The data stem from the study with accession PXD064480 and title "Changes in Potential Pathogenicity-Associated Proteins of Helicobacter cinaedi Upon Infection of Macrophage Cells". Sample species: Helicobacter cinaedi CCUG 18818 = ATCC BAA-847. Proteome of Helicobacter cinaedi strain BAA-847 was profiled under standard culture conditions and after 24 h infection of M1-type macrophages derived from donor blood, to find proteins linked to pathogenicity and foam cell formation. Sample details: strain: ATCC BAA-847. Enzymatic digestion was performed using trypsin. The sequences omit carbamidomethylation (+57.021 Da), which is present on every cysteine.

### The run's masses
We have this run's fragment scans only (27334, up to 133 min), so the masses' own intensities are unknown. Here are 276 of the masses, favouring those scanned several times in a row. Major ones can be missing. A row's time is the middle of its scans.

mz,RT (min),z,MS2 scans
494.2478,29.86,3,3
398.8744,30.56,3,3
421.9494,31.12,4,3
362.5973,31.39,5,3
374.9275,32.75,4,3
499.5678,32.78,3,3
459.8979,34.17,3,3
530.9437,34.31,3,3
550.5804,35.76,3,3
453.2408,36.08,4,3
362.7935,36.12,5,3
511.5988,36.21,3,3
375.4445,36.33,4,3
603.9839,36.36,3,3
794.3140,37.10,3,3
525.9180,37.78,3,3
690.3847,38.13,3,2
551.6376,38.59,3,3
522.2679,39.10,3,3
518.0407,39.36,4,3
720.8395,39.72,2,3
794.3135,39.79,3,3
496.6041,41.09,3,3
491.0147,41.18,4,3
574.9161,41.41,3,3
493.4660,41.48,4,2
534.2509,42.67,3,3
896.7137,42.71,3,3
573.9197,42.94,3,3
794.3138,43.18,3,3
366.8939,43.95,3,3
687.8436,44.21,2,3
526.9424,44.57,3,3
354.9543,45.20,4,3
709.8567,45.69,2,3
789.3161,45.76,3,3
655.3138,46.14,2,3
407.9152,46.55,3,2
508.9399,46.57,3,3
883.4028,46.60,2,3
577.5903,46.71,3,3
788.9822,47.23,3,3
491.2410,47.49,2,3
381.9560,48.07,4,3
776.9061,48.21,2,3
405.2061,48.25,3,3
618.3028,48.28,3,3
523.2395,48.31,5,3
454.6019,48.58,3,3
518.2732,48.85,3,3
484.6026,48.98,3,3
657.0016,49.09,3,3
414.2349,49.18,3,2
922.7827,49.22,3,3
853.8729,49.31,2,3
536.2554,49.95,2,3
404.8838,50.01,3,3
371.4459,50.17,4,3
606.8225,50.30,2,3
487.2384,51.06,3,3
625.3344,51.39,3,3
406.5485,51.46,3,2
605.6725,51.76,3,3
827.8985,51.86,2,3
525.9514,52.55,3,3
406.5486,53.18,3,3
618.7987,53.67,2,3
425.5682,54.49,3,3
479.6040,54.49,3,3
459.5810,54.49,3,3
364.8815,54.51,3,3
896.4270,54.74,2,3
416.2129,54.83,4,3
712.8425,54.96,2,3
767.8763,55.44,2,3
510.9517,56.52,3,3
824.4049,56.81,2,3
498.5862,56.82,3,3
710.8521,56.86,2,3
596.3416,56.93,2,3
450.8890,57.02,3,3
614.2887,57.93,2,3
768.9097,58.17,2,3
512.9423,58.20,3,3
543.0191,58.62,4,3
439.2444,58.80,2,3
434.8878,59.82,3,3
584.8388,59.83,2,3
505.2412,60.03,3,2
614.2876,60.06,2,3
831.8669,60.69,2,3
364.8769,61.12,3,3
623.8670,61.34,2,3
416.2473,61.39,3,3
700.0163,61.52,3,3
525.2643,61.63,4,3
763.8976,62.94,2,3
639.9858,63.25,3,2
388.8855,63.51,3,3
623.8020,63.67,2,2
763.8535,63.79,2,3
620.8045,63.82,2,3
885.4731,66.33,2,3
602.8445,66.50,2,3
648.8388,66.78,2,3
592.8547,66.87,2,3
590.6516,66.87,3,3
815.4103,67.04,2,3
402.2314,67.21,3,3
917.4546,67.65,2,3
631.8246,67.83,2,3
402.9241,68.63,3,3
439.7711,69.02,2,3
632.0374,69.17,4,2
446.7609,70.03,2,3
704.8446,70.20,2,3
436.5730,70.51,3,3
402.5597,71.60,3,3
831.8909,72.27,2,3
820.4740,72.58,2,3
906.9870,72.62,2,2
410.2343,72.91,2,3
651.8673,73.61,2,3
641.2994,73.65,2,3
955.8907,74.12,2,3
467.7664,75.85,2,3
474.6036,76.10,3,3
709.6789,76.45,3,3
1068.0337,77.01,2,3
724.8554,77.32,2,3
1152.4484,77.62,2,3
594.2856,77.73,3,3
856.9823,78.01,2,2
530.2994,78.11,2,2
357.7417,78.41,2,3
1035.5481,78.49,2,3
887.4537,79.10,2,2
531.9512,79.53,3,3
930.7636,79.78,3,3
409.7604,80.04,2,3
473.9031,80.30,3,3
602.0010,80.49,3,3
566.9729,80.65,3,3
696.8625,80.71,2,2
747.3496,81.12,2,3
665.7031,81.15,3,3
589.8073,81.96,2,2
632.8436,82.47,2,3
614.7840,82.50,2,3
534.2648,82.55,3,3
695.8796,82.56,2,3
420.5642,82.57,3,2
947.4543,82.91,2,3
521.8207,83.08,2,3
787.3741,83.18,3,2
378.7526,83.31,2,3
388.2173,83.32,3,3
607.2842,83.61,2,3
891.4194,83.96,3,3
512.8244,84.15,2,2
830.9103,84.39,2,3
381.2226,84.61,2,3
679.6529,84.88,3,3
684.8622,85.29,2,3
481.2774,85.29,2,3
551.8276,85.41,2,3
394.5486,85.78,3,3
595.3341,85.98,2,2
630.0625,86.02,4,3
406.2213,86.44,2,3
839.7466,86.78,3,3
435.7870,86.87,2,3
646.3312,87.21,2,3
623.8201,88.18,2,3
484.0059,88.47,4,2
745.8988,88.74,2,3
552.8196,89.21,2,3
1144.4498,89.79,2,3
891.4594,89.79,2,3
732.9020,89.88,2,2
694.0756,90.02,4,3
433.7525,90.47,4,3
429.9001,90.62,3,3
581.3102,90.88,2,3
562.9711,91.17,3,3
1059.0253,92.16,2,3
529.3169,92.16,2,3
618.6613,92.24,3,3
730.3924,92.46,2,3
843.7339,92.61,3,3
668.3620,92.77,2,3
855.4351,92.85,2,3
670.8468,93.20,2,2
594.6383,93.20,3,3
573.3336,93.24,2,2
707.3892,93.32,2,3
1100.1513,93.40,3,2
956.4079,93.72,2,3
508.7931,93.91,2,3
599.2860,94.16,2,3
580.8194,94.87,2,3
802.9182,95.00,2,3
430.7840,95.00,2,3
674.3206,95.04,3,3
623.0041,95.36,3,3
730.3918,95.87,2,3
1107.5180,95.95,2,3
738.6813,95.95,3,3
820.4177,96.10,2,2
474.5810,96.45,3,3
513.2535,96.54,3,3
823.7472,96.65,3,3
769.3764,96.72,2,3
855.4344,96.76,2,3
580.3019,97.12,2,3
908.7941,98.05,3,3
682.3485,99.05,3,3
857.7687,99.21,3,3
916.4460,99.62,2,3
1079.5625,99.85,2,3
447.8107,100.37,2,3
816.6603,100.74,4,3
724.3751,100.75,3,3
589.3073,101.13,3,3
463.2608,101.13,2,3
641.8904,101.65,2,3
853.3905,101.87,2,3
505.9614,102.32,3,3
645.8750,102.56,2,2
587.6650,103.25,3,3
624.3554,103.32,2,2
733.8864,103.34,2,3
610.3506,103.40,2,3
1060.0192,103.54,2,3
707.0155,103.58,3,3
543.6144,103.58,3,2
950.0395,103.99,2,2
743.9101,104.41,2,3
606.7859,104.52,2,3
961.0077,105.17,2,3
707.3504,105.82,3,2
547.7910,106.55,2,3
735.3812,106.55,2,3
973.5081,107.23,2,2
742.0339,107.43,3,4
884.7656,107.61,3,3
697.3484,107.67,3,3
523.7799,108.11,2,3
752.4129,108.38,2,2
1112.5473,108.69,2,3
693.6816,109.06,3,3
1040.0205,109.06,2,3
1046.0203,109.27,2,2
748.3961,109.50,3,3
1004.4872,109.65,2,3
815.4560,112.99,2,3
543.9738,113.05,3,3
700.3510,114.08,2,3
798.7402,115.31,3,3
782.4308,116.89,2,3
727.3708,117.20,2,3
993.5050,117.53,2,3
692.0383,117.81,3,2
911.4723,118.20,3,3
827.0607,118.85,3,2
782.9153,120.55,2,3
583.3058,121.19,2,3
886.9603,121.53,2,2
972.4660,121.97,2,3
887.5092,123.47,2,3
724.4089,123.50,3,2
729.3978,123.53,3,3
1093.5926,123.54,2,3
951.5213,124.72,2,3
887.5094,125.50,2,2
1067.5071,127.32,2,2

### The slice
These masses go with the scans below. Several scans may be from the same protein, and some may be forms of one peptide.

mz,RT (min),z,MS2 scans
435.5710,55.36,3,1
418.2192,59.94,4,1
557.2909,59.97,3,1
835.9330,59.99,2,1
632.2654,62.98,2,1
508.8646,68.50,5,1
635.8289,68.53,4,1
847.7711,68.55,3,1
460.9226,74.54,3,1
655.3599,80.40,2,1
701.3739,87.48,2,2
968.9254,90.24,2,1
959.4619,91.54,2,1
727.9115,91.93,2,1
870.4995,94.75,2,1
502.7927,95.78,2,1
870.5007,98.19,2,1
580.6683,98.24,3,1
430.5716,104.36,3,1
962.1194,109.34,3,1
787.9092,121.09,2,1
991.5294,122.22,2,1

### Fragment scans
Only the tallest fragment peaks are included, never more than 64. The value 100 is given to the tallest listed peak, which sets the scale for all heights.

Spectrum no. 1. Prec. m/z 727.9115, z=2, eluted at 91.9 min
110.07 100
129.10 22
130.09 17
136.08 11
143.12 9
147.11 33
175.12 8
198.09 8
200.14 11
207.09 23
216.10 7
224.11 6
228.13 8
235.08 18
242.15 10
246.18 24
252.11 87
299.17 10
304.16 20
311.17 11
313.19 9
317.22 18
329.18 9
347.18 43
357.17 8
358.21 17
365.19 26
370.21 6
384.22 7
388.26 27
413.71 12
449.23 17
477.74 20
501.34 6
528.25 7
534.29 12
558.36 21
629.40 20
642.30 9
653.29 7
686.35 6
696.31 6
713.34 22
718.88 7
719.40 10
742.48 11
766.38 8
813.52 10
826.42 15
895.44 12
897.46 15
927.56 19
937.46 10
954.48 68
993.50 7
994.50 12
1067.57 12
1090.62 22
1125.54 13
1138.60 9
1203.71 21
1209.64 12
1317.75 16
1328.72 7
Peak annotations: y1 at 147.11, y2 at 246.18, y3 at 317.22, y4 at 388.26, y5 at 501.34, y6 at 558.36, y7 at 629.40, y8 at 742.48, y9 at 813.52, y10 at 927.56, y11 at 1090.62, y12 at 1203.71, y13 at 1317.75, b2 at 252.11, b3 at 365.19, b5 at 642.30, b6 at 713.34, b7 at 826.42, b7++ at 413.71, b8 at 897.46, b8++ at 449.23, b9 at 954.48, b9++ at 477.74, b10 at 1067.57, b10++ at 534.29, b11 at 1138.60, b12 at 1209.64, y1-H2O at 129.10, y1-NH3 at 130.09, b2-NH3 at 235.08, b3-H2O at 347.18, b6-NH3 at 696.31, b9-NH3 at 937.46, a2 at 224.11, p-NH3++ at 719.40, internal NL-CO at 200.14, internal NL at 228.13, internal LAG at 242.15, internal NAL at 299.17, internal ALAG at 313.19, internal NALA at 370.21, immonium H at 110.07, immonium Y at 136.08
Possible peptides:
- HNLYNALAGIAAVK (prob. 99%)

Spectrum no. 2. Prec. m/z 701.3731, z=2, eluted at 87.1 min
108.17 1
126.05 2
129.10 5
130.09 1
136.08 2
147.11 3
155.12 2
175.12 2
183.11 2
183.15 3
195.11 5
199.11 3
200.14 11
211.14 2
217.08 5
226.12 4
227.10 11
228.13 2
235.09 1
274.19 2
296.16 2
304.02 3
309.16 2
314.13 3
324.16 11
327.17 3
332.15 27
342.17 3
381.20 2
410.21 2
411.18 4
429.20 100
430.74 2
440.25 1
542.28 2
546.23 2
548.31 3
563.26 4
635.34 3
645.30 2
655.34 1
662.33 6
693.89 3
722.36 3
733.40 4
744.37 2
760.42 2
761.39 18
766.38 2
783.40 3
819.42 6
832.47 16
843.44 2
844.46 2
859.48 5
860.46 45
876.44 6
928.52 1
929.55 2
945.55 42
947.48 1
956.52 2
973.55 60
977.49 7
Peak annotations: y2 at 235.09, y3 at 332.15, y4 at 429.20, y5 at 542.28, b4 at 563.26, b5 at 662.33, b6 at 761.39, b6++ at 381.20, b7 at 860.46, b7++ at 430.74, b8 at 973.55, y2-H2O at 217.08, y3-H2O at 314.13, y4-H2O at 411.18, b4-NH3 at 546.23, b5-NH3 at 645.30, b6-NH3 at 744.37, b8-NH3 at 956.52, a6 at 733.40, a7 at 832.47, a8 at 945.55, internal LP-CO at 183.15, internal PP at 195.11, internal PE-CO at 199.11, internal LP at 211.14, internal PE at 227.10, internal PPE at 324.16, immonium Y at 136.08
Possible peptides:
- NRYEVVVLPPES (prob. 99%)

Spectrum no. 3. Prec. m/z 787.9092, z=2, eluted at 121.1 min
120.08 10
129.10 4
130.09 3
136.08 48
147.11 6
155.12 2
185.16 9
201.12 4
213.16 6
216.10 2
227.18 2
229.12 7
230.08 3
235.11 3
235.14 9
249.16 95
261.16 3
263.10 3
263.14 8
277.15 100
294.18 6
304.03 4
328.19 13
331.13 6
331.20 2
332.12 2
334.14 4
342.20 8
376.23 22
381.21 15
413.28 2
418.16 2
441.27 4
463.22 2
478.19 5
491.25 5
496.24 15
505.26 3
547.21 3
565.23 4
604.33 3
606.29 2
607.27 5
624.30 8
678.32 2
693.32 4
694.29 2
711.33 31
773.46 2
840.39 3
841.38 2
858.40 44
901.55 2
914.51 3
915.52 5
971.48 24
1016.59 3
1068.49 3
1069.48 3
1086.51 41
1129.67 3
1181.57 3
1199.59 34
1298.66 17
Peak annotations: y1 at 147.11, y2 at 294.18, y3 at 381.21, y4 at 496.24, y5 at 624.30, y6 at 711.33, y7 at 858.40, y8 at 971.48, y9 at 1086.51, y10 at 1199.59, y11 at 1298.66, b2 at 277.15, b3 at 376.23, b5 at 604.33, y1-H2O at 129.10, y1-NH3 at 130.09, y5-H2O at 606.29, y5-NH3 at 607.27, y6-H2O at 693.32, y7-H2O at 840.39, y9-H2O at 1068.49, y9-NH3 at 1069.48, y10-H2O at 1181.57, a2 at 249.16, internal VL-CO at 185.16, internal LD-CO at 201.12, internal VL at 213.16, internal SQ at 216.10, internal LD at 229.12, internal FS at 235.11, internal YV-CO at 235.14, internal IF at 261.16, internal YV at 263.14, internal VLD at 328.19, internal SQD at 331.13, internal LDI at 342.20, internal SQDS at 418.16, internal DIFS at 463.22, internal YVLD at 491.25, immonium F at 120.08, immonium Y at 136.08
Possible peptides:
- LYVLDIFSQDSFK (prob. 99%)

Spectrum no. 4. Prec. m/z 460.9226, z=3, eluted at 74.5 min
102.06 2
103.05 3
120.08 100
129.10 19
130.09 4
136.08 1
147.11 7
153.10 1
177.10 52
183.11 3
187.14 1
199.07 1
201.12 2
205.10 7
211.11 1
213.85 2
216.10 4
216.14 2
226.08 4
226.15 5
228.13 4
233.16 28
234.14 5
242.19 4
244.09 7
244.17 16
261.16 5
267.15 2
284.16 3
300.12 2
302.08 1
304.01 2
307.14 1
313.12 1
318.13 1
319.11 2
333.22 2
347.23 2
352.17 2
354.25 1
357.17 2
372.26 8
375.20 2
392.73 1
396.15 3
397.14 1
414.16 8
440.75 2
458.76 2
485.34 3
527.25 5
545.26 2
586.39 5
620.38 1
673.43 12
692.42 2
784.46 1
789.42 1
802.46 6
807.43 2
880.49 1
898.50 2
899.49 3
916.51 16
Peak annotations: y1 at 147.11, y2 at 244.17, y3 at 372.26, y4 at 485.34, y5 at 586.39, y6 at 673.43, y7 at 802.46, y8 at 916.51, y8++ at 458.76, b2 at 205.10, b3 at 352.17, y1-H2O at 129.10, y1-NH3 at 130.09, y2-H2O at 226.15, y3-H2O at 354.25, y7-H2O at 784.46, y7-H2O++ at 392.73, y8-H2O at 898.50, y8-NH3 at 899.49, a2 at 177.10, internal NE-CO at 216.10, internal NE-H2O at 226.08, internal IN at 228.13, internal FI-CO at 233.16, internal IK at 242.19, internal NE at 244.09, internal FI at 261.16, internal EST-H2O at 300.12, internal EST at 318.13, internal FIN at 375.20, immonium E at 102.06, immonium F at 120.08
Possible peptides:
- GFFINESTIKPK (prob. 99%)

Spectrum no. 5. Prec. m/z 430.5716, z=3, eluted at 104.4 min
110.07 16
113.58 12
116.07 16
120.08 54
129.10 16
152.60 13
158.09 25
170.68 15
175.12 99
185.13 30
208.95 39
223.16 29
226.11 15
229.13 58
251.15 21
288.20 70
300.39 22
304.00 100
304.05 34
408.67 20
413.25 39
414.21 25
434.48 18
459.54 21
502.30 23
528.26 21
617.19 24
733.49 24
Peak annotations: y1 at 175.12, y2 at 288.20, y4 at 502.30, b2 at 251.15, b3 at 414.21, b4 at 528.26, y1-NH3 at 158.09, a2 at 223.16, immonium H at 110.07, immonium F at 120.08
Possible peptides:
- HIYNFLVDLR (prob. 99%)

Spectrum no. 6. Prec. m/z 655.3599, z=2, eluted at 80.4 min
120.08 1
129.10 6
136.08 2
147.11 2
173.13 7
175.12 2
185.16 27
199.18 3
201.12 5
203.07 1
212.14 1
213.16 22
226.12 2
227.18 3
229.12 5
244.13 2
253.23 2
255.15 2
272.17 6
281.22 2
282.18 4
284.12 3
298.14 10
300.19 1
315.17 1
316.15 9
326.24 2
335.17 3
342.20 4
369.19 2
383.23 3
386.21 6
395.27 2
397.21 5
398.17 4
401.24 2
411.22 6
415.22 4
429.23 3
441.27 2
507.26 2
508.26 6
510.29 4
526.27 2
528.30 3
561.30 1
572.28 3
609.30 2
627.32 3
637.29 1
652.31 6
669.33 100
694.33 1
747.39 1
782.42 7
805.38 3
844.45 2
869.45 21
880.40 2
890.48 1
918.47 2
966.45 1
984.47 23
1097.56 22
Peak annotations: y1 at 175.12, y2 at 272.17, y3 at 386.21, y5 at 572.28, y6 at 669.33, y6++ at 335.17, y7 at 782.42, y8 at 869.45, y9 at 984.47, y10 at 1097.56, b2 at 213.16, b3 at 326.24, b4 at 441.27, b5 at 528.30, y2-NH3 at 255.15, y3-NH3 at 369.19, y6-NH3 at 652.31, b5-H2O at 510.29, a2 at 185.16, internal SI-CO at 173.13, internal LL-CO at 199.18, internal SI at 201.12, internal DS at 203.07, internal LL at 227.18, internal LD at 229.12, internal PGE at 284.12, internal LDS-H2O at 298.14, internal LDS at 316.15, internal LLD at 342.20, internal IPGE at 397.21, internal PGEN at 398.17, internal LLDS at 429.23
Possible peptides:
- VLLDSIPGENPR (prob. 99%)
Probably mixed in: SRLDEFGLAEPSVTQQGK (3+), giving y1 at 147.11, y5 at 561.30, y7 at 747.39, b7 at 805.38, y8 at 844.45, b8 at 918.47

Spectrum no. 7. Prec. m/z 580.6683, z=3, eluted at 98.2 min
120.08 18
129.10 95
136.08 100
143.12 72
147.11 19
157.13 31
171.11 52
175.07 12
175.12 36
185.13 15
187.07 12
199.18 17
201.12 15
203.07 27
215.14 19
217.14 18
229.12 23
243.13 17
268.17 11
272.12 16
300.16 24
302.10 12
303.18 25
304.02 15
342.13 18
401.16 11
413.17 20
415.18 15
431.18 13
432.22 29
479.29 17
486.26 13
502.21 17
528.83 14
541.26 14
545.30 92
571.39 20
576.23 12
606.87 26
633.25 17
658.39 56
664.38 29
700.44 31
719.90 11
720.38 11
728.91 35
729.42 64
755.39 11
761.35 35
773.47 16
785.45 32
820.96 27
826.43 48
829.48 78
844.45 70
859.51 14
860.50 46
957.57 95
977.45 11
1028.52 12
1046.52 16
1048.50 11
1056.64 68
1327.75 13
Peak annotations: y1 at 175.12, y5 at 571.39, y6 at 700.44, y7 at 829.48, y8 at 957.57, y8++ at 479.29, y9 at 1056.64, y9++ at 528.83, y11++ at 606.87, y12 at 1327.75, y12++ at 664.38, y13++ at 728.91, y14++ at 785.45, y15++ at 820.96, b2 at 171.11, y13-H2O++ at 719.90, y13-NH3++ at 720.38, a2 at 143.12, internal N[+0.9840]GV at 272.12, internal EN[+0.9840]G at 302.10, internal EN[+0.9840]GV at 401.16, internal LEN[+0.9840]G at 415.18
Possible peptides:
- VALEN[+0.9840]GVVKEEALLVR (prob. 99%)

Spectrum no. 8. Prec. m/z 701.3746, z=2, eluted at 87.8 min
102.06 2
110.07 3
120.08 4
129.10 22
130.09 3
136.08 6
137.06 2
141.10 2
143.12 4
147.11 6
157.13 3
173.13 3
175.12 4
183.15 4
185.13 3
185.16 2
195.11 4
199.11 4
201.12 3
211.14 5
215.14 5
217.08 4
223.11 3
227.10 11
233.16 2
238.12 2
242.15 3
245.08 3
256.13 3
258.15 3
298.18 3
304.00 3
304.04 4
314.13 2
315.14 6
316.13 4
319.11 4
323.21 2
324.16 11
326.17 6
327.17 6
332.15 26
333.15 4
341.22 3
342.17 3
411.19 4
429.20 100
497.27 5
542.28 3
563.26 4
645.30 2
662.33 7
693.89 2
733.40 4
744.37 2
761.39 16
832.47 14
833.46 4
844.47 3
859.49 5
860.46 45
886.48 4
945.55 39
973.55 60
Same precursor as scan 2. Recurring here: scan 2's b4, b5, b6, b7, b8, y3, y4 and y5.
Peak annotations: y3 at 332.15, y4 at 429.20, y5 at 542.28, b4 at 563.26, b5 at 662.33, b6 at 761.39, b7 at 860.46, b8 at 973.55, y2-H2O at 217.08, y3-H2O at 314.13, y4-H2O at 411.19, b5-NH3 at 645.30, b6-NH3 at 744.37, a6 at 733.40, a7 at 832.47, a8 at 945.55, internal LP-CO at 183.15, internal PP at 195.11, internal PE-CO at 199.11, internal LP at 211.14, internal PE at 227.10, internal PPE at 324.16, immonium E at 102.06, immonium Y at 136.08
Possible peptides:
- NRYEVVVLPPES (prob. 99%)

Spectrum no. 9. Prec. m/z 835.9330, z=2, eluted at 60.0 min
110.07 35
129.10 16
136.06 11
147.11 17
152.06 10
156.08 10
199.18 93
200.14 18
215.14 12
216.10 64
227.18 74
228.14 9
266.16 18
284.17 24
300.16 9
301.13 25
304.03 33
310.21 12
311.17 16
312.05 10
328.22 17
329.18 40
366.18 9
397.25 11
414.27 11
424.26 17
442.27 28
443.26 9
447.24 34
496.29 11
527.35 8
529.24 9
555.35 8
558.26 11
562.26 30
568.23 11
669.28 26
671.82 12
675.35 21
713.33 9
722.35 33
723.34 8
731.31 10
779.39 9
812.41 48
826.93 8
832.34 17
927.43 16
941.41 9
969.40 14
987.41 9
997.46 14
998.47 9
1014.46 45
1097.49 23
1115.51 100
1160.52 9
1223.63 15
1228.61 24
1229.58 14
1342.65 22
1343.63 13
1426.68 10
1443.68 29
Peak annotations: y1 at 147.11, y2 at 284.17, y3 at 447.24, y4 at 562.26, y5 at 675.35, y6 at 812.41, y7 at 927.43, y8 at 1014.46, y9 at 1115.51, y9++ at 558.26, y10 at 1228.61, y11 at 1342.65, y11++ at 671.82, y12 at 1443.68, y12++ at 722.35, b2 at 227.18, b3 at 328.22, b4 at 442.27, b5 at 555.35, b11 at 1223.63, y1-H2O at 129.10, y2-H2O at 266.16, y9-H2O at 1097.49, y12-NH3 at 1426.68, y12-H2O++ at 713.33, b3-H2O at 310.21, b4-H2O at 424.26, a2 at 199.18, a4 at 414.27, a5 at 527.35, internal NI-CO at 200.14, internal LT at 215.14, internal TN at 216.10, internal NI at 228.14, internal YH at 301.13, internal LTN-H2O at 311.17, internal LTN at 329.18, internal DHL at 366.18, internal HLDY at 529.24, immonium H at 110.07
Possible peptides:
- ILTNITSDHLDYHK isolated at M+1 (prob. 99%)

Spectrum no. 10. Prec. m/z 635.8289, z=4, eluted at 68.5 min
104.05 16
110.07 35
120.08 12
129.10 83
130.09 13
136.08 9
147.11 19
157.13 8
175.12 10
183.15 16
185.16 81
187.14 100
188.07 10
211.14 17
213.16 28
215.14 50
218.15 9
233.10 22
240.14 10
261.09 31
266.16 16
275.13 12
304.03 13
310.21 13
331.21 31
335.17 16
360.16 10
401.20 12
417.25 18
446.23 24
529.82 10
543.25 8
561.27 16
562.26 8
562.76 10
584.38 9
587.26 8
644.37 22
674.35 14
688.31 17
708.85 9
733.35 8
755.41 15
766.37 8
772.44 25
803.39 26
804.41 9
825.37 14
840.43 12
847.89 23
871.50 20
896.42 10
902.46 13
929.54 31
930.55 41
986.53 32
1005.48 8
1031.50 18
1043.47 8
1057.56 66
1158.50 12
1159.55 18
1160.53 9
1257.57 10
Peak annotations: y1 at 147.11, y3 at 335.17, y5 at 587.26, y6 at 688.31, y7 at 825.37, y8 at 896.42, y9 at 1043.47, y10 at 1158.50, y11 at 1257.57, y15++ at 840.43, b2 at 261.09, b3 at 360.16, b6 at 733.35, y1-H2O at 129.10, y1-NH3 at 130.09, a2 at 233.10, internal PLV at 310.21, immonium M at 104.05, immonium H at 110.07, immonium F at 120.08
Possible peptides:
- MEVVHHKPLVIVDFAHTHDGMK (prob. 99%)
Probably mixed in: TLADVQNLAQAK (2+), giving b2 at 215.14, y2 at 218.15, b4 at 401.20, y4 at 417.25, y6 at 644.37, y7 at 772.44, y8 at 871.50, y9 at 986.53, y10 at 1057.56

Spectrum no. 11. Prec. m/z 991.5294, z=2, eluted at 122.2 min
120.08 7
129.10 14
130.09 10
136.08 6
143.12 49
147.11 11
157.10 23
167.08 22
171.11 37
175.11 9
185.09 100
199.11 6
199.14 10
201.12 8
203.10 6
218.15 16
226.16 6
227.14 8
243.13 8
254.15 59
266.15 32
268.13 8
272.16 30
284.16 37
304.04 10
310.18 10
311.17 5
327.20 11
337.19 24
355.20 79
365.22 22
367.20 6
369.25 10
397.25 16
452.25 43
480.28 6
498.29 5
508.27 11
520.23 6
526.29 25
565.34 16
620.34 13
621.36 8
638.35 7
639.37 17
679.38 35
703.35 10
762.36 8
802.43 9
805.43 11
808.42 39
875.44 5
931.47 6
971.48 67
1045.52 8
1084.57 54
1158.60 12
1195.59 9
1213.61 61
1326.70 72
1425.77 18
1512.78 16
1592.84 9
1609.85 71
Peak annotations: y1 at 147.11, y2 at 218.15, y3 at 365.22, y4 at 452.25, y5 at 565.34, y6 at 679.38, y7 at 808.42, y8 at 971.48, y9 at 1084.57, y10 at 1213.61, y11 at 1326.70, y12 at 1425.77, y14 at 1609.85, y14++ at 805.43, b2 at 171.11, b3 at 272.16, y1-H2O at 129.10, y1-NH3 at 130.09, y2-NH3 at 201.12, y10-H2O at 1195.59, b3-H2O at 254.15, b4-H2O at 355.20, b7-H2O at 638.35, a2 at 143.12, internal PS-CO at 157.10, internal PS-H2O at 167.08, internal TT-CO at 175.11, internal PS at 185.09, internal TP at 199.11, internal TT at 203.10, internal LE at 243.13, internal PSV-H2O at 266.15, internal PSV at 284.16, internal PSVL at 397.25, internal PSVLE at 526.29, internal PSVLEL at 639.37, immonium F at 120.08, immonium Y at 136.08
Possible peptides:
- GLTTPSVLELYENLSFAK (prob. 99%)

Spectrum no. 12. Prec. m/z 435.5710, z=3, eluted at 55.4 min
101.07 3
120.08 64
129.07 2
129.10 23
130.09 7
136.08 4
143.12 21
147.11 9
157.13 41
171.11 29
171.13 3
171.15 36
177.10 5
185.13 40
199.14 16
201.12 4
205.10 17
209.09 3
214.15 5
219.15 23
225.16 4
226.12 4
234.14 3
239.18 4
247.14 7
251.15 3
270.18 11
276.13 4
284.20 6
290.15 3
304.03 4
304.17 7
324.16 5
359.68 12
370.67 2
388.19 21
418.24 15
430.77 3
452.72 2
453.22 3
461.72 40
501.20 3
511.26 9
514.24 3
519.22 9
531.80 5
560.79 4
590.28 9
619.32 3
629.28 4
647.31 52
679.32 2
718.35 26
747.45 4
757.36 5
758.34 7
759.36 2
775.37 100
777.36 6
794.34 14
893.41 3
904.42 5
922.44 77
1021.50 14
Peak annotations: y1 at 147.11, y3 at 418.24, y5 at 590.28, y6 at 647.31, y6++ at 324.16, y7 at 718.35, y7++ at 359.68, y8 at 775.37, y8++ at 388.19, y9 at 922.44, y9++ at 461.72, y10 at 1021.50, y10++ at 511.26, y11++ at 560.79, b2 at 185.13, b3 at 284.20, y1-H2O at 129.10, y1-NH3 at 130.09, y8-H2O at 757.36, y8-NH3 at 758.34, y9-H2O at 904.42, y9-H2O++ at 452.72, a2 at 157.13, internal GA-CO at 101.07, internal GA at 129.07, internal AV-CO at 143.12, internal AV at 171.11, internal VV-CO at 171.15, internal FG-CO at 177.10, internal VV at 199.14, internal FG at 205.10, internal VF-CO at 219.15, internal VF at 247.14, internal AVV at 270.18, internal FGA at 276.13, internal VFG at 304.17, immonium F at 120.08
Possible peptides:
- IAVVFGAGGDRDK (prob. 99%)

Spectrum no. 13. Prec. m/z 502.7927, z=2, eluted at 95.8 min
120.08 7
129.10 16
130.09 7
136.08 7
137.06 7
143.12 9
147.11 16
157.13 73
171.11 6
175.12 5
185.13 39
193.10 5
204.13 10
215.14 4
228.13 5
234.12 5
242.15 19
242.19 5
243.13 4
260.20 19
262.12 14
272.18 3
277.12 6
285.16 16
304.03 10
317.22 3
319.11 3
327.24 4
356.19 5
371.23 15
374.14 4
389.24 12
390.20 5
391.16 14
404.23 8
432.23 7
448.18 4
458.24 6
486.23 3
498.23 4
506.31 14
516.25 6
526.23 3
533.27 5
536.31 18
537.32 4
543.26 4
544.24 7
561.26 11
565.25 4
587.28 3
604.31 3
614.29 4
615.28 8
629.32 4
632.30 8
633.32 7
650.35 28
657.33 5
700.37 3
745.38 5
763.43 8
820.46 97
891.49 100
Peak annotations: y1 at 147.11, y2 at 260.20, y3 at 389.24, y4 at 536.31, y5 at 650.35, y6 at 763.43, y7 at 820.46, y8 at 891.49, b2 at 185.13, b3 at 242.15, b7 at 745.38, y1-H2O at 129.10, y1-NH3 at 130.09, y2-H2O at 242.19, y3-H2O at 371.23, y5-NH3 at 633.32, a2 at 157.13, internal GL-CO at 143.12, internal GL at 171.11, internal EL-CO at 215.14, internal LN at 228.13, internal NF-CO at 234.12, internal EL at 243.13, internal NF at 262.12, internal FE at 277.12, internal GLN at 285.16, internal AGLN at 356.19, internal NFE at 391.16, internal GLNF at 432.23, immonium F at 120.08
Possible peptides:
- IAGLNFELK (prob. 99%)

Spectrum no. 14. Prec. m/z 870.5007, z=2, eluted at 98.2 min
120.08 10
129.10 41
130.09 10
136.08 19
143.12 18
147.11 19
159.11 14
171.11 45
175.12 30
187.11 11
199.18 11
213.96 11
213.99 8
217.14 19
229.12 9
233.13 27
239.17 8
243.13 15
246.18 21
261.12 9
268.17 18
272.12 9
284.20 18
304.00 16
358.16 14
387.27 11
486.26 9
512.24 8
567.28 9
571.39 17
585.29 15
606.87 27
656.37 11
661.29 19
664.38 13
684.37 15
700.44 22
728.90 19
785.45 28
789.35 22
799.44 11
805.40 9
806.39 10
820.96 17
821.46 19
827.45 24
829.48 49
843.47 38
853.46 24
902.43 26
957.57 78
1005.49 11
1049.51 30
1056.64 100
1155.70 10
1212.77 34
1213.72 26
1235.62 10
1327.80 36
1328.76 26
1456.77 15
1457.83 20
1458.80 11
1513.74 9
Same neutral mass as scan 7, in a different charge state and at about the same time. Shared peaks include that scan's y7, y8, y9, y11++, y12++, y13++, y14++ and y15++.
Peak annotations: y1 at 175.12, y3 at 387.27, y5 at 571.39, y6 at 700.44, y7 at 829.48, y8 at 957.57, y9 at 1056.64, y10 at 1155.70, y11++ at 606.87, y12++ at 664.38, y13++ at 728.90, y14++ at 785.45, y15++ at 820.96, b2 at 171.11, b3 at 284.20, b6 at 585.29, b6-H2O at 567.28, a2 at 143.12, internal LE at 243.13, internal N[+0.9840]GV at 272.12, internal LEN[+0.9840] at 358.16, y15++ isotope at 821.46
Possible peptides:
- VALEN[+0.9840]GVVKEEALLVR (prob. 75%)
- none of these (prob. 25%)

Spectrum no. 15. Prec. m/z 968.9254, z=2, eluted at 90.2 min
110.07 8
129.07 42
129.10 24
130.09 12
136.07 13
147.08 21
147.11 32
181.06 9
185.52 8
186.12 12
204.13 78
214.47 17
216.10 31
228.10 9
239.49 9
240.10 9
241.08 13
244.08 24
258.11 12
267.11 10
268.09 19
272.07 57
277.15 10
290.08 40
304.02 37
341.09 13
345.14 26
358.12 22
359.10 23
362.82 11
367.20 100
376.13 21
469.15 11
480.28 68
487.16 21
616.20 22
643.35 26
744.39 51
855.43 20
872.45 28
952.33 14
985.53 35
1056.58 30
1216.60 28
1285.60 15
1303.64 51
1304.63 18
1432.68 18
Peak annotations: y1 at 147.11, y2 at 204.13, y3 at 367.20, y4 at 480.28, y5 at 643.35, y6 at 744.39, y7 at 872.45, y8 at 985.53, y9 at 1056.58, y10 at 1216.60, y11 at 1303.64, y12 at 1432.68, b2 at 290.08, y1-H2O at 129.10, y1-NH3 at 130.09, y2-H2O at 186.12, y7-NH3 at 855.43, b2-H2O at 272.07, b3-H2O at 359.10, b4-H2O at 487.16, b5-H2O at 616.20, internal SQ at 216.10, internal QE-H2O at 240.10, internal QE at 258.11, internal YL at 277.15, internal SQE at 345.14, internal CSQ-H2O at 358.12, internal CSQ at 376.13, immonium Y at 136.07
Possible peptides:
- ECSQESCALQTYLYGK (prob. 99%)

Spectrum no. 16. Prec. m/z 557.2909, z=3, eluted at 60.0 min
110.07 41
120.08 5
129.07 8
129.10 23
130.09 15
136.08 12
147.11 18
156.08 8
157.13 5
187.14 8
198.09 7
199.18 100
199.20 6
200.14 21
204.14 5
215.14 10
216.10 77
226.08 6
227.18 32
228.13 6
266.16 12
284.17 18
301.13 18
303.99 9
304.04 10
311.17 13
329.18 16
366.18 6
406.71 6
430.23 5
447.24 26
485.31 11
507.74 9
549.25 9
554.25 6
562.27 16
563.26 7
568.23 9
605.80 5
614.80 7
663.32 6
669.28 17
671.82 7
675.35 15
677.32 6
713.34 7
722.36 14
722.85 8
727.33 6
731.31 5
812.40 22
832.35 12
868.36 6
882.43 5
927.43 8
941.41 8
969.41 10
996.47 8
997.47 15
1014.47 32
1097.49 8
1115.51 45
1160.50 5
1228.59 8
Peak annotations: y1 at 147.11, y2 at 284.17, y3 at 447.24, y4 at 562.27, y5 at 675.35, y6 at 812.40, y6++ at 406.71, y7 at 927.43, y8 at 1014.47, y8++ at 507.74, y9 at 1115.51, y10 at 1228.59, y10++ at 614.80, y11++ at 671.82, y12++ at 722.36, b2 at 227.18, y1-H2O at 129.10, y1-NH3 at 130.09, y2-H2O at 266.16, y8-H2O at 996.47, y9-H2O at 1097.49, y9-H2O++ at 549.25, y10-H2O++ at 605.80, y11-NH3++ at 663.32, y12-H2O++ at 713.34, a2 at 199.18, internal LT-CO at 187.14, internal TN-H2O at 198.09, internal NI-CO at 200.14, internal LT at 215.14, internal TN at 216.10, internal NI at 228.13, internal YH at 301.13, internal LTN-H2O at 311.17, internal LTN at 329.18, internal DHL at 366.18, internal TNIT at 430.23, immonium H at 110.07, immonium Y at 136.08
Possible peptides:
- ILTNITSDHLDYHK (prob. 99%)

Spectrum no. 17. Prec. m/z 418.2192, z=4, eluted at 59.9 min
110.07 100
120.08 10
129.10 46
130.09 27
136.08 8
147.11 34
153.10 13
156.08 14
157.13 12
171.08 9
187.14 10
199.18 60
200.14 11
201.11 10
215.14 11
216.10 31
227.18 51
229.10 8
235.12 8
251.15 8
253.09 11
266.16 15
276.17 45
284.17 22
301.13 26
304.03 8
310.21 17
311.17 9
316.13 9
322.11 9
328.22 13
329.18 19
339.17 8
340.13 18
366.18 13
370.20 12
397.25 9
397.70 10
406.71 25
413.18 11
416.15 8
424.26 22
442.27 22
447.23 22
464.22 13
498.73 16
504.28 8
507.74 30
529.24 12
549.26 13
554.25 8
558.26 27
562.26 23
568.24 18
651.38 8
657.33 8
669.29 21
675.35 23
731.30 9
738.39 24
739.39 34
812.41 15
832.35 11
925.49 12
The same neutral mass as scan 16, in a different charge state and at about the same time. Shared peaks include scan 16's y1, y2, y3, y4, y5, y6, y6++ and y8++.
Peak annotations: y1 at 147.11, y2 at 284.17, y3 at 447.23, y4 at 562.26, y5 at 675.35, y6 at 812.41, y6++ at 406.71, y7++ at 464.22, y8++ at 507.74, y9++ at 558.26, b2 at 227.18, b3 at 328.22, b4 at 442.27, y1-H2O at 129.10, y1-NH3 at 130.09, y2-H2O at 266.16, y5-H2O at 657.33, y6-H2O++ at 397.70, y8-H2O++ at 498.73, y9-H2O++ at 549.26, b3-H2O at 310.21, b4-H2O at 424.26, a2 at 199.18, internal LT-CO at 187.14, internal LT at 215.14, internal TN at 216.10, internal HL at 251.15, internal DH at 253.09, internal YH at 301.13, internal LTN-H2O at 311.17, internal SDH-H2O at 322.11, internal LTN at 329.18, internal SDH at 340.13, internal DHL at 366.18, internal DYH at 416.15, internal HLDY at 529.24, immonium H at 110.07, immonium Y at 136.08
Possible peptides:
- ILTNITSDHLDYHK (prob. 99%)

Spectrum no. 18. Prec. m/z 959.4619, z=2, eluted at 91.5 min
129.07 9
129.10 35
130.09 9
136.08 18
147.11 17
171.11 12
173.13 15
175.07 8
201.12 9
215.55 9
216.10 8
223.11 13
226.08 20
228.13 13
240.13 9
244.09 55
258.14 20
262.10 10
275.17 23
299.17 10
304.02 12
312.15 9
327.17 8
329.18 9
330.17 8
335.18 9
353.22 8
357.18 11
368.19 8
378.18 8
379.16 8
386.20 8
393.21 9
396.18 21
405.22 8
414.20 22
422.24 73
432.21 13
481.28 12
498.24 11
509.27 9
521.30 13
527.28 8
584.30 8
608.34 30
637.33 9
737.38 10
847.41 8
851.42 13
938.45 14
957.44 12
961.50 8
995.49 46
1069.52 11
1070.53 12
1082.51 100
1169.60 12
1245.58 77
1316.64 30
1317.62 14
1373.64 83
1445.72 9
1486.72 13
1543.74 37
Peak annotations: y1 at 147.11, y3 at 275.17, y4 at 422.24, y5 at 521.30, y6 at 608.34, y7 at 737.38, y8 at 851.42, y9 at 938.45, y10 at 995.49, y10++ at 498.24, y11 at 1082.51, y12 at 1245.58, y14 at 1373.64, y15 at 1486.72, y16 at 1543.74, b2 at 175.07, b3 at 262.10, b5 at 432.21, y1-H2O at 129.10, y1-NH3 at 130.09, y2-NH3 at 201.12, y3-NH3 at 258.14, y4-NH3 at 405.22, b3-H2O at 244.09, b4-H2O at 357.18, b5-H2O at 414.20, b6-H2O at 527.28, b7-H2O at 584.30, internal GA at 129.07, internal IG at 171.11, internal GLG at 228.13, internal GLGA at 299.17, internal GAYS at 379.16, immonium Y at 136.08
Possible peptides:
- SSSIGLGAYSGSNESVFGAK (prob. 99%)

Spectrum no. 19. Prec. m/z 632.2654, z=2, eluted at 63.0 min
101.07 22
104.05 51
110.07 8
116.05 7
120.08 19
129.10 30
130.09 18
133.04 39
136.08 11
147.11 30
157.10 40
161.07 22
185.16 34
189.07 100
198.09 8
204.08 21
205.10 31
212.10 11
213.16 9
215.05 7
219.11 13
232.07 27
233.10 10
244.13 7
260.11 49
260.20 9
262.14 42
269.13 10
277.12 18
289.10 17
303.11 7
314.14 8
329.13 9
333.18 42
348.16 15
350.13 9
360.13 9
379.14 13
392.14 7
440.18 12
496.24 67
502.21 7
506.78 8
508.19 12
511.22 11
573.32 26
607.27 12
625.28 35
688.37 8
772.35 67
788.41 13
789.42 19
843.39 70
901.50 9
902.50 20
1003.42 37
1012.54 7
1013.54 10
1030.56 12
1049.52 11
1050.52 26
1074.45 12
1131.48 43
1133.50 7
Peak annotations: y1 at 147.11, y2 at 262.14, y3 at 333.18, y4 at 496.24, y5 at 625.28, y6 at 772.35, y7 at 843.39, y8 at 1003.42, y8++ at 502.21, y9 at 1074.45, y10 at 1131.48, b2 at 189.07, b3 at 260.11, y1-H2O at 129.10, y1-NH3 at 130.09, y2-H2O at 244.13, y5-H2O at 607.27, a2 at 161.07, internal AC-CO at 204.08, internal AF at 219.11, internal AC at 232.07, internal GAC at 289.10, internal ACA at 303.11, internal AFE at 348.16, internal YAD at 350.13, internal GACA at 360.13, internal CAF at 379.14, internal FEY at 440.18, internal CAFE at 508.19, internal AFEY at 511.22, immonium M at 104.05, immonium F at 120.08, immonium C(cam) at 133.04, immonium Y at 136.08
Possible peptides:
- MGACAFEYADK isolated at M+1 (prob. 99%)

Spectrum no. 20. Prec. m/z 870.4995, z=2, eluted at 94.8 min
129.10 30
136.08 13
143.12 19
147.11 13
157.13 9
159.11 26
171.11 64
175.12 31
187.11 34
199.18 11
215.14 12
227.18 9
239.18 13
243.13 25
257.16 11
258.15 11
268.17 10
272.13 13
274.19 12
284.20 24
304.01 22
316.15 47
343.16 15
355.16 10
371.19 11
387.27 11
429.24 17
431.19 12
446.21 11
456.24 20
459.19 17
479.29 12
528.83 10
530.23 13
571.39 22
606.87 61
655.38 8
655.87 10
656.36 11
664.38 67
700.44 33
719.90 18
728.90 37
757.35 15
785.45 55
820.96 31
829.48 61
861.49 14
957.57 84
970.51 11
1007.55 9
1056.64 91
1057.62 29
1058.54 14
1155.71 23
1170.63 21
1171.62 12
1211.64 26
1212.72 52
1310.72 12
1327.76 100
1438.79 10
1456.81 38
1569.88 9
Same neutral mass as scan 7, at another charge, but 3 min earlier. The peaks in common include scan 7's y9, y9++, y11++, y12, y12++, y13++, y14++ and y15++.
Peak annotations: y1 at 175.12, y2 at 274.19, y3 at 387.27, y5 at 571.39, y6 at 700.44, y7 at 829.48, y8 at 957.57, y8++ at 479.29, y9 at 1056.64, y9++ at 528.83, y10 at 1155.71, y11 at 1212.72, y11++ at 606.87, y12 at 1327.76, y12++ at 664.38, y13 at 1456.81, y13++ at 728.90, y14 at 1569.88, y14++ at 785.45, y15++ at 820.96, b2 at 171.11, b3 at 284.20, y2-NH3 at 257.16, y12-NH3 at 1310.72, y12-H2O++ at 655.38, y12-NH3++ at 655.87, y13-H2O at 1438.79, y13-H2O++ at 719.90, a2 at 143.12, p-H2O++ at 861.49, internal LL-CO at 199.18, internal LE-CO at 215.14, internal LL at 227.18, internal LE at 243.13, internal KE at 258.15, internal N[+0.9840]GV at 272.13, internal N[+0.9840]GVV at 371.19
Possible peptides:
- VALEN[+0.9840]GVVKEEALLVR (prob. 99%)

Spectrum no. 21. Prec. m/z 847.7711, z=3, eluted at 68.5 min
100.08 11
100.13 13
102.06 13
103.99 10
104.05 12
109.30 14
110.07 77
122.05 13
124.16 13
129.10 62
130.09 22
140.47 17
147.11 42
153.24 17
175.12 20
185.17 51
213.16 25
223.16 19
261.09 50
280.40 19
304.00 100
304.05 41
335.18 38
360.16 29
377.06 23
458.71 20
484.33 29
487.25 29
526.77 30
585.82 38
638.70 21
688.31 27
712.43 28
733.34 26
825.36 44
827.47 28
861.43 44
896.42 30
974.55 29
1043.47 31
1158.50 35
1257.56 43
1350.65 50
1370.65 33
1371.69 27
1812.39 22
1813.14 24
Peak annotations: y1 at 147.11, y3 at 335.18, y6 at 688.31, y7 at 825.36, y8 at 896.42, y9 at 1043.47, y10 at 1158.50, y11 at 1257.56, y12 at 1370.65, b2 at 261.09, b3 at 360.16, b6 at 733.34, b7 at 861.43, b10++ at 585.82, y1-H2O at 129.10, y1-NH3 at 130.09, internal LV-CO at 185.17, internal LV at 213.16, immonium E at 102.06, immonium M at 104.05, immonium H at 110.07
Possible peptides:
- MEVVHHKPLVIVDFAHTHDGMK isolated at M+1 (prob. 99%)

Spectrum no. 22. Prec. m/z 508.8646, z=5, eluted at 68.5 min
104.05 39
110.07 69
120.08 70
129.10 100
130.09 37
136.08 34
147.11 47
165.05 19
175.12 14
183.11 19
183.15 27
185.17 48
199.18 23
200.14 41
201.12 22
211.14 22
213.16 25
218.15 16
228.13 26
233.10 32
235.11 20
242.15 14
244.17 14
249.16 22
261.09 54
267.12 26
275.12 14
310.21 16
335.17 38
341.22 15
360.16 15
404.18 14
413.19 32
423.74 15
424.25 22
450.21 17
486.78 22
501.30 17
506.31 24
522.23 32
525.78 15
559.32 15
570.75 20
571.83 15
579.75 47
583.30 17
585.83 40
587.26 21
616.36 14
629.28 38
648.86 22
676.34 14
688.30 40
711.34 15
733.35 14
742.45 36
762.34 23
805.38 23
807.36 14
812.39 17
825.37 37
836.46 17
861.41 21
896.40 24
The same neutral mass as scan 10, at another charge and at about the same time. Recurring here: that scan's b3, b6, y1, y3, y5, y6, y7 and y8.
Peak annotations: y1 at 147.11, y3 at 335.17, y4 at 450.21, y5 at 587.26, y6 at 688.30, y7 at 825.37, y7++ at 413.19, y8 at 896.40, y9++ at 522.23, y10++ at 579.75, y11++ at 629.28, b2 at 261.09, b3 at 360.16, b6 at 733.35, b10++ at 585.83, y1-H2O at 129.10, y1-NH3 at 130.09, y7-H2O at 807.36, y7-H2O++ at 404.18, y10-H2O++ at 570.75, a2 at 233.10, internal PL-CO at 183.15, internal LV-CO at 185.17, internal PL at 211.14, internal LV at 213.16, internal HH at 275.12, internal PLV at 310.21, immonium M at 104.05, immonium H at 110.07, immonium F at 120.08
Possible peptides:
- MEVVHHKPLVIVDFAHTHDGMK (prob. 99%)

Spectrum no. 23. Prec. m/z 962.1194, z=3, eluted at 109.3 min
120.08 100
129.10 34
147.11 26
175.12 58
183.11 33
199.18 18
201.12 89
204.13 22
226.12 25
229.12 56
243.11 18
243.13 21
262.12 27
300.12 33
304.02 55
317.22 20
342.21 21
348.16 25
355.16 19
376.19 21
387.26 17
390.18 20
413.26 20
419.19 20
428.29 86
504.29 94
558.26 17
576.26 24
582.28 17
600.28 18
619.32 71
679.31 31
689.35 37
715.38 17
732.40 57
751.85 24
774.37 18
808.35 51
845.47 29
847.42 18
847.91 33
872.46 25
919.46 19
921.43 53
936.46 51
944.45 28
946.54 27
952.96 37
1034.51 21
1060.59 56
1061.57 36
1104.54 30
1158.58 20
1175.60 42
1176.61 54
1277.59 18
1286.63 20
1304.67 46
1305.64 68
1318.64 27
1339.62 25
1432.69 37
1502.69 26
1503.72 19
Peak annotations: y1 at 147.11, y2 at 204.13, y3 at 317.22, y6 at 679.31, y7 at 808.35, y8 at 921.43, y9 at 1034.51, y11 at 1277.59, y13 at 1502.69, y13++ at 751.85, b8 at 936.46, y1-H2O at 129.10, b8-CH4SO at 872.46, immonium F at 120.08
Possible peptides:
- SKQNM[+15.9949]AFIPSDFPQENLIESCDLGK (prob. 90%)

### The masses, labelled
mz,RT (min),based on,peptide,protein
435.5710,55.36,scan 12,IAVVFGAGGDRDK,murE
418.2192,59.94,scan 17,ILTNITSDHLDYHK,murE
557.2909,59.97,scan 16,ILTNITSDHLDYHK,murE
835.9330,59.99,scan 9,ILTNITSDHLDYHK isolated at M+1,murE
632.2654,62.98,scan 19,MGACAFEYADK isolated at M+1,murE
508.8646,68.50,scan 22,MEVVHHKPLVIVDFAHTHDGMK,murE
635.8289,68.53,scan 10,MEVVHHKPLVIVDFAHTHDGMK,murE
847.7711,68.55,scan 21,MEVVHHKPLVIVDFAHTHDGMK isolated at M+1,murE
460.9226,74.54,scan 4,GFFINESTIKPK,murE
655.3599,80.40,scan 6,VLLDSIPGENPR,murE
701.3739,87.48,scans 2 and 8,NRYEVVVLPPES,Integral membrane protein (A0ABN0BAK0)
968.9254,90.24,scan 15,ECSQESCALQTYLYGK,murE
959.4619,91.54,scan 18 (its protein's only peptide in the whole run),SSSIGLGAYSGSNESVFGAK,secG (rests on one peptide)
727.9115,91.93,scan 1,HNLYNALAGIAAVK,murE
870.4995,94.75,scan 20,VALEN[+0.9840]GVVKEEALLVR,murE
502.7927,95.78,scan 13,IAGLNFELK,murE
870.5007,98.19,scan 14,VALEN[+0.9840]GVVKEEALLVR (uncertain),"murE, if the peptide is right"
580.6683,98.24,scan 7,VALEN[+0.9840]GVVKEEALLVR,murE
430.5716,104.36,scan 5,HIYNFLVDLR,Integral membrane protein (A0ABN0BAK0)
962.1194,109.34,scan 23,SKQNM[+15.9949]AFIPSDFPQENLIESCDLGK,murE
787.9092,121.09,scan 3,LYVLDIFSQDSFK,Integral membrane protein (A0ABN0BAK0)
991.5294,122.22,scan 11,GLTTPSVLELYENLSFAK,murE

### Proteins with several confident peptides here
- Scans 1, 4, 6, 7, 9, 10, 11, 12, 13, 15, 16, 17, 19, 20, 21, 22 and 23: 12 peptides of UDP-N-acetylmuramoyl-L-alanyl-D-glutamate--2,6-diaminopimelate ligase (murE, A0ABN0BB76). These scans cover residues 32-84, 119-148, 169-191, 263-292, 316-337, 348-360 and 366-376 of its 464 residues. Scan 14 may belong here too.
- Scans 2, 3, 5 and 8: 3 peptides of Integral membrane protein (HCCG_01148, A0ABN0BAK0). These scans cover residues 465-487 and 492-503 of its 503 residues.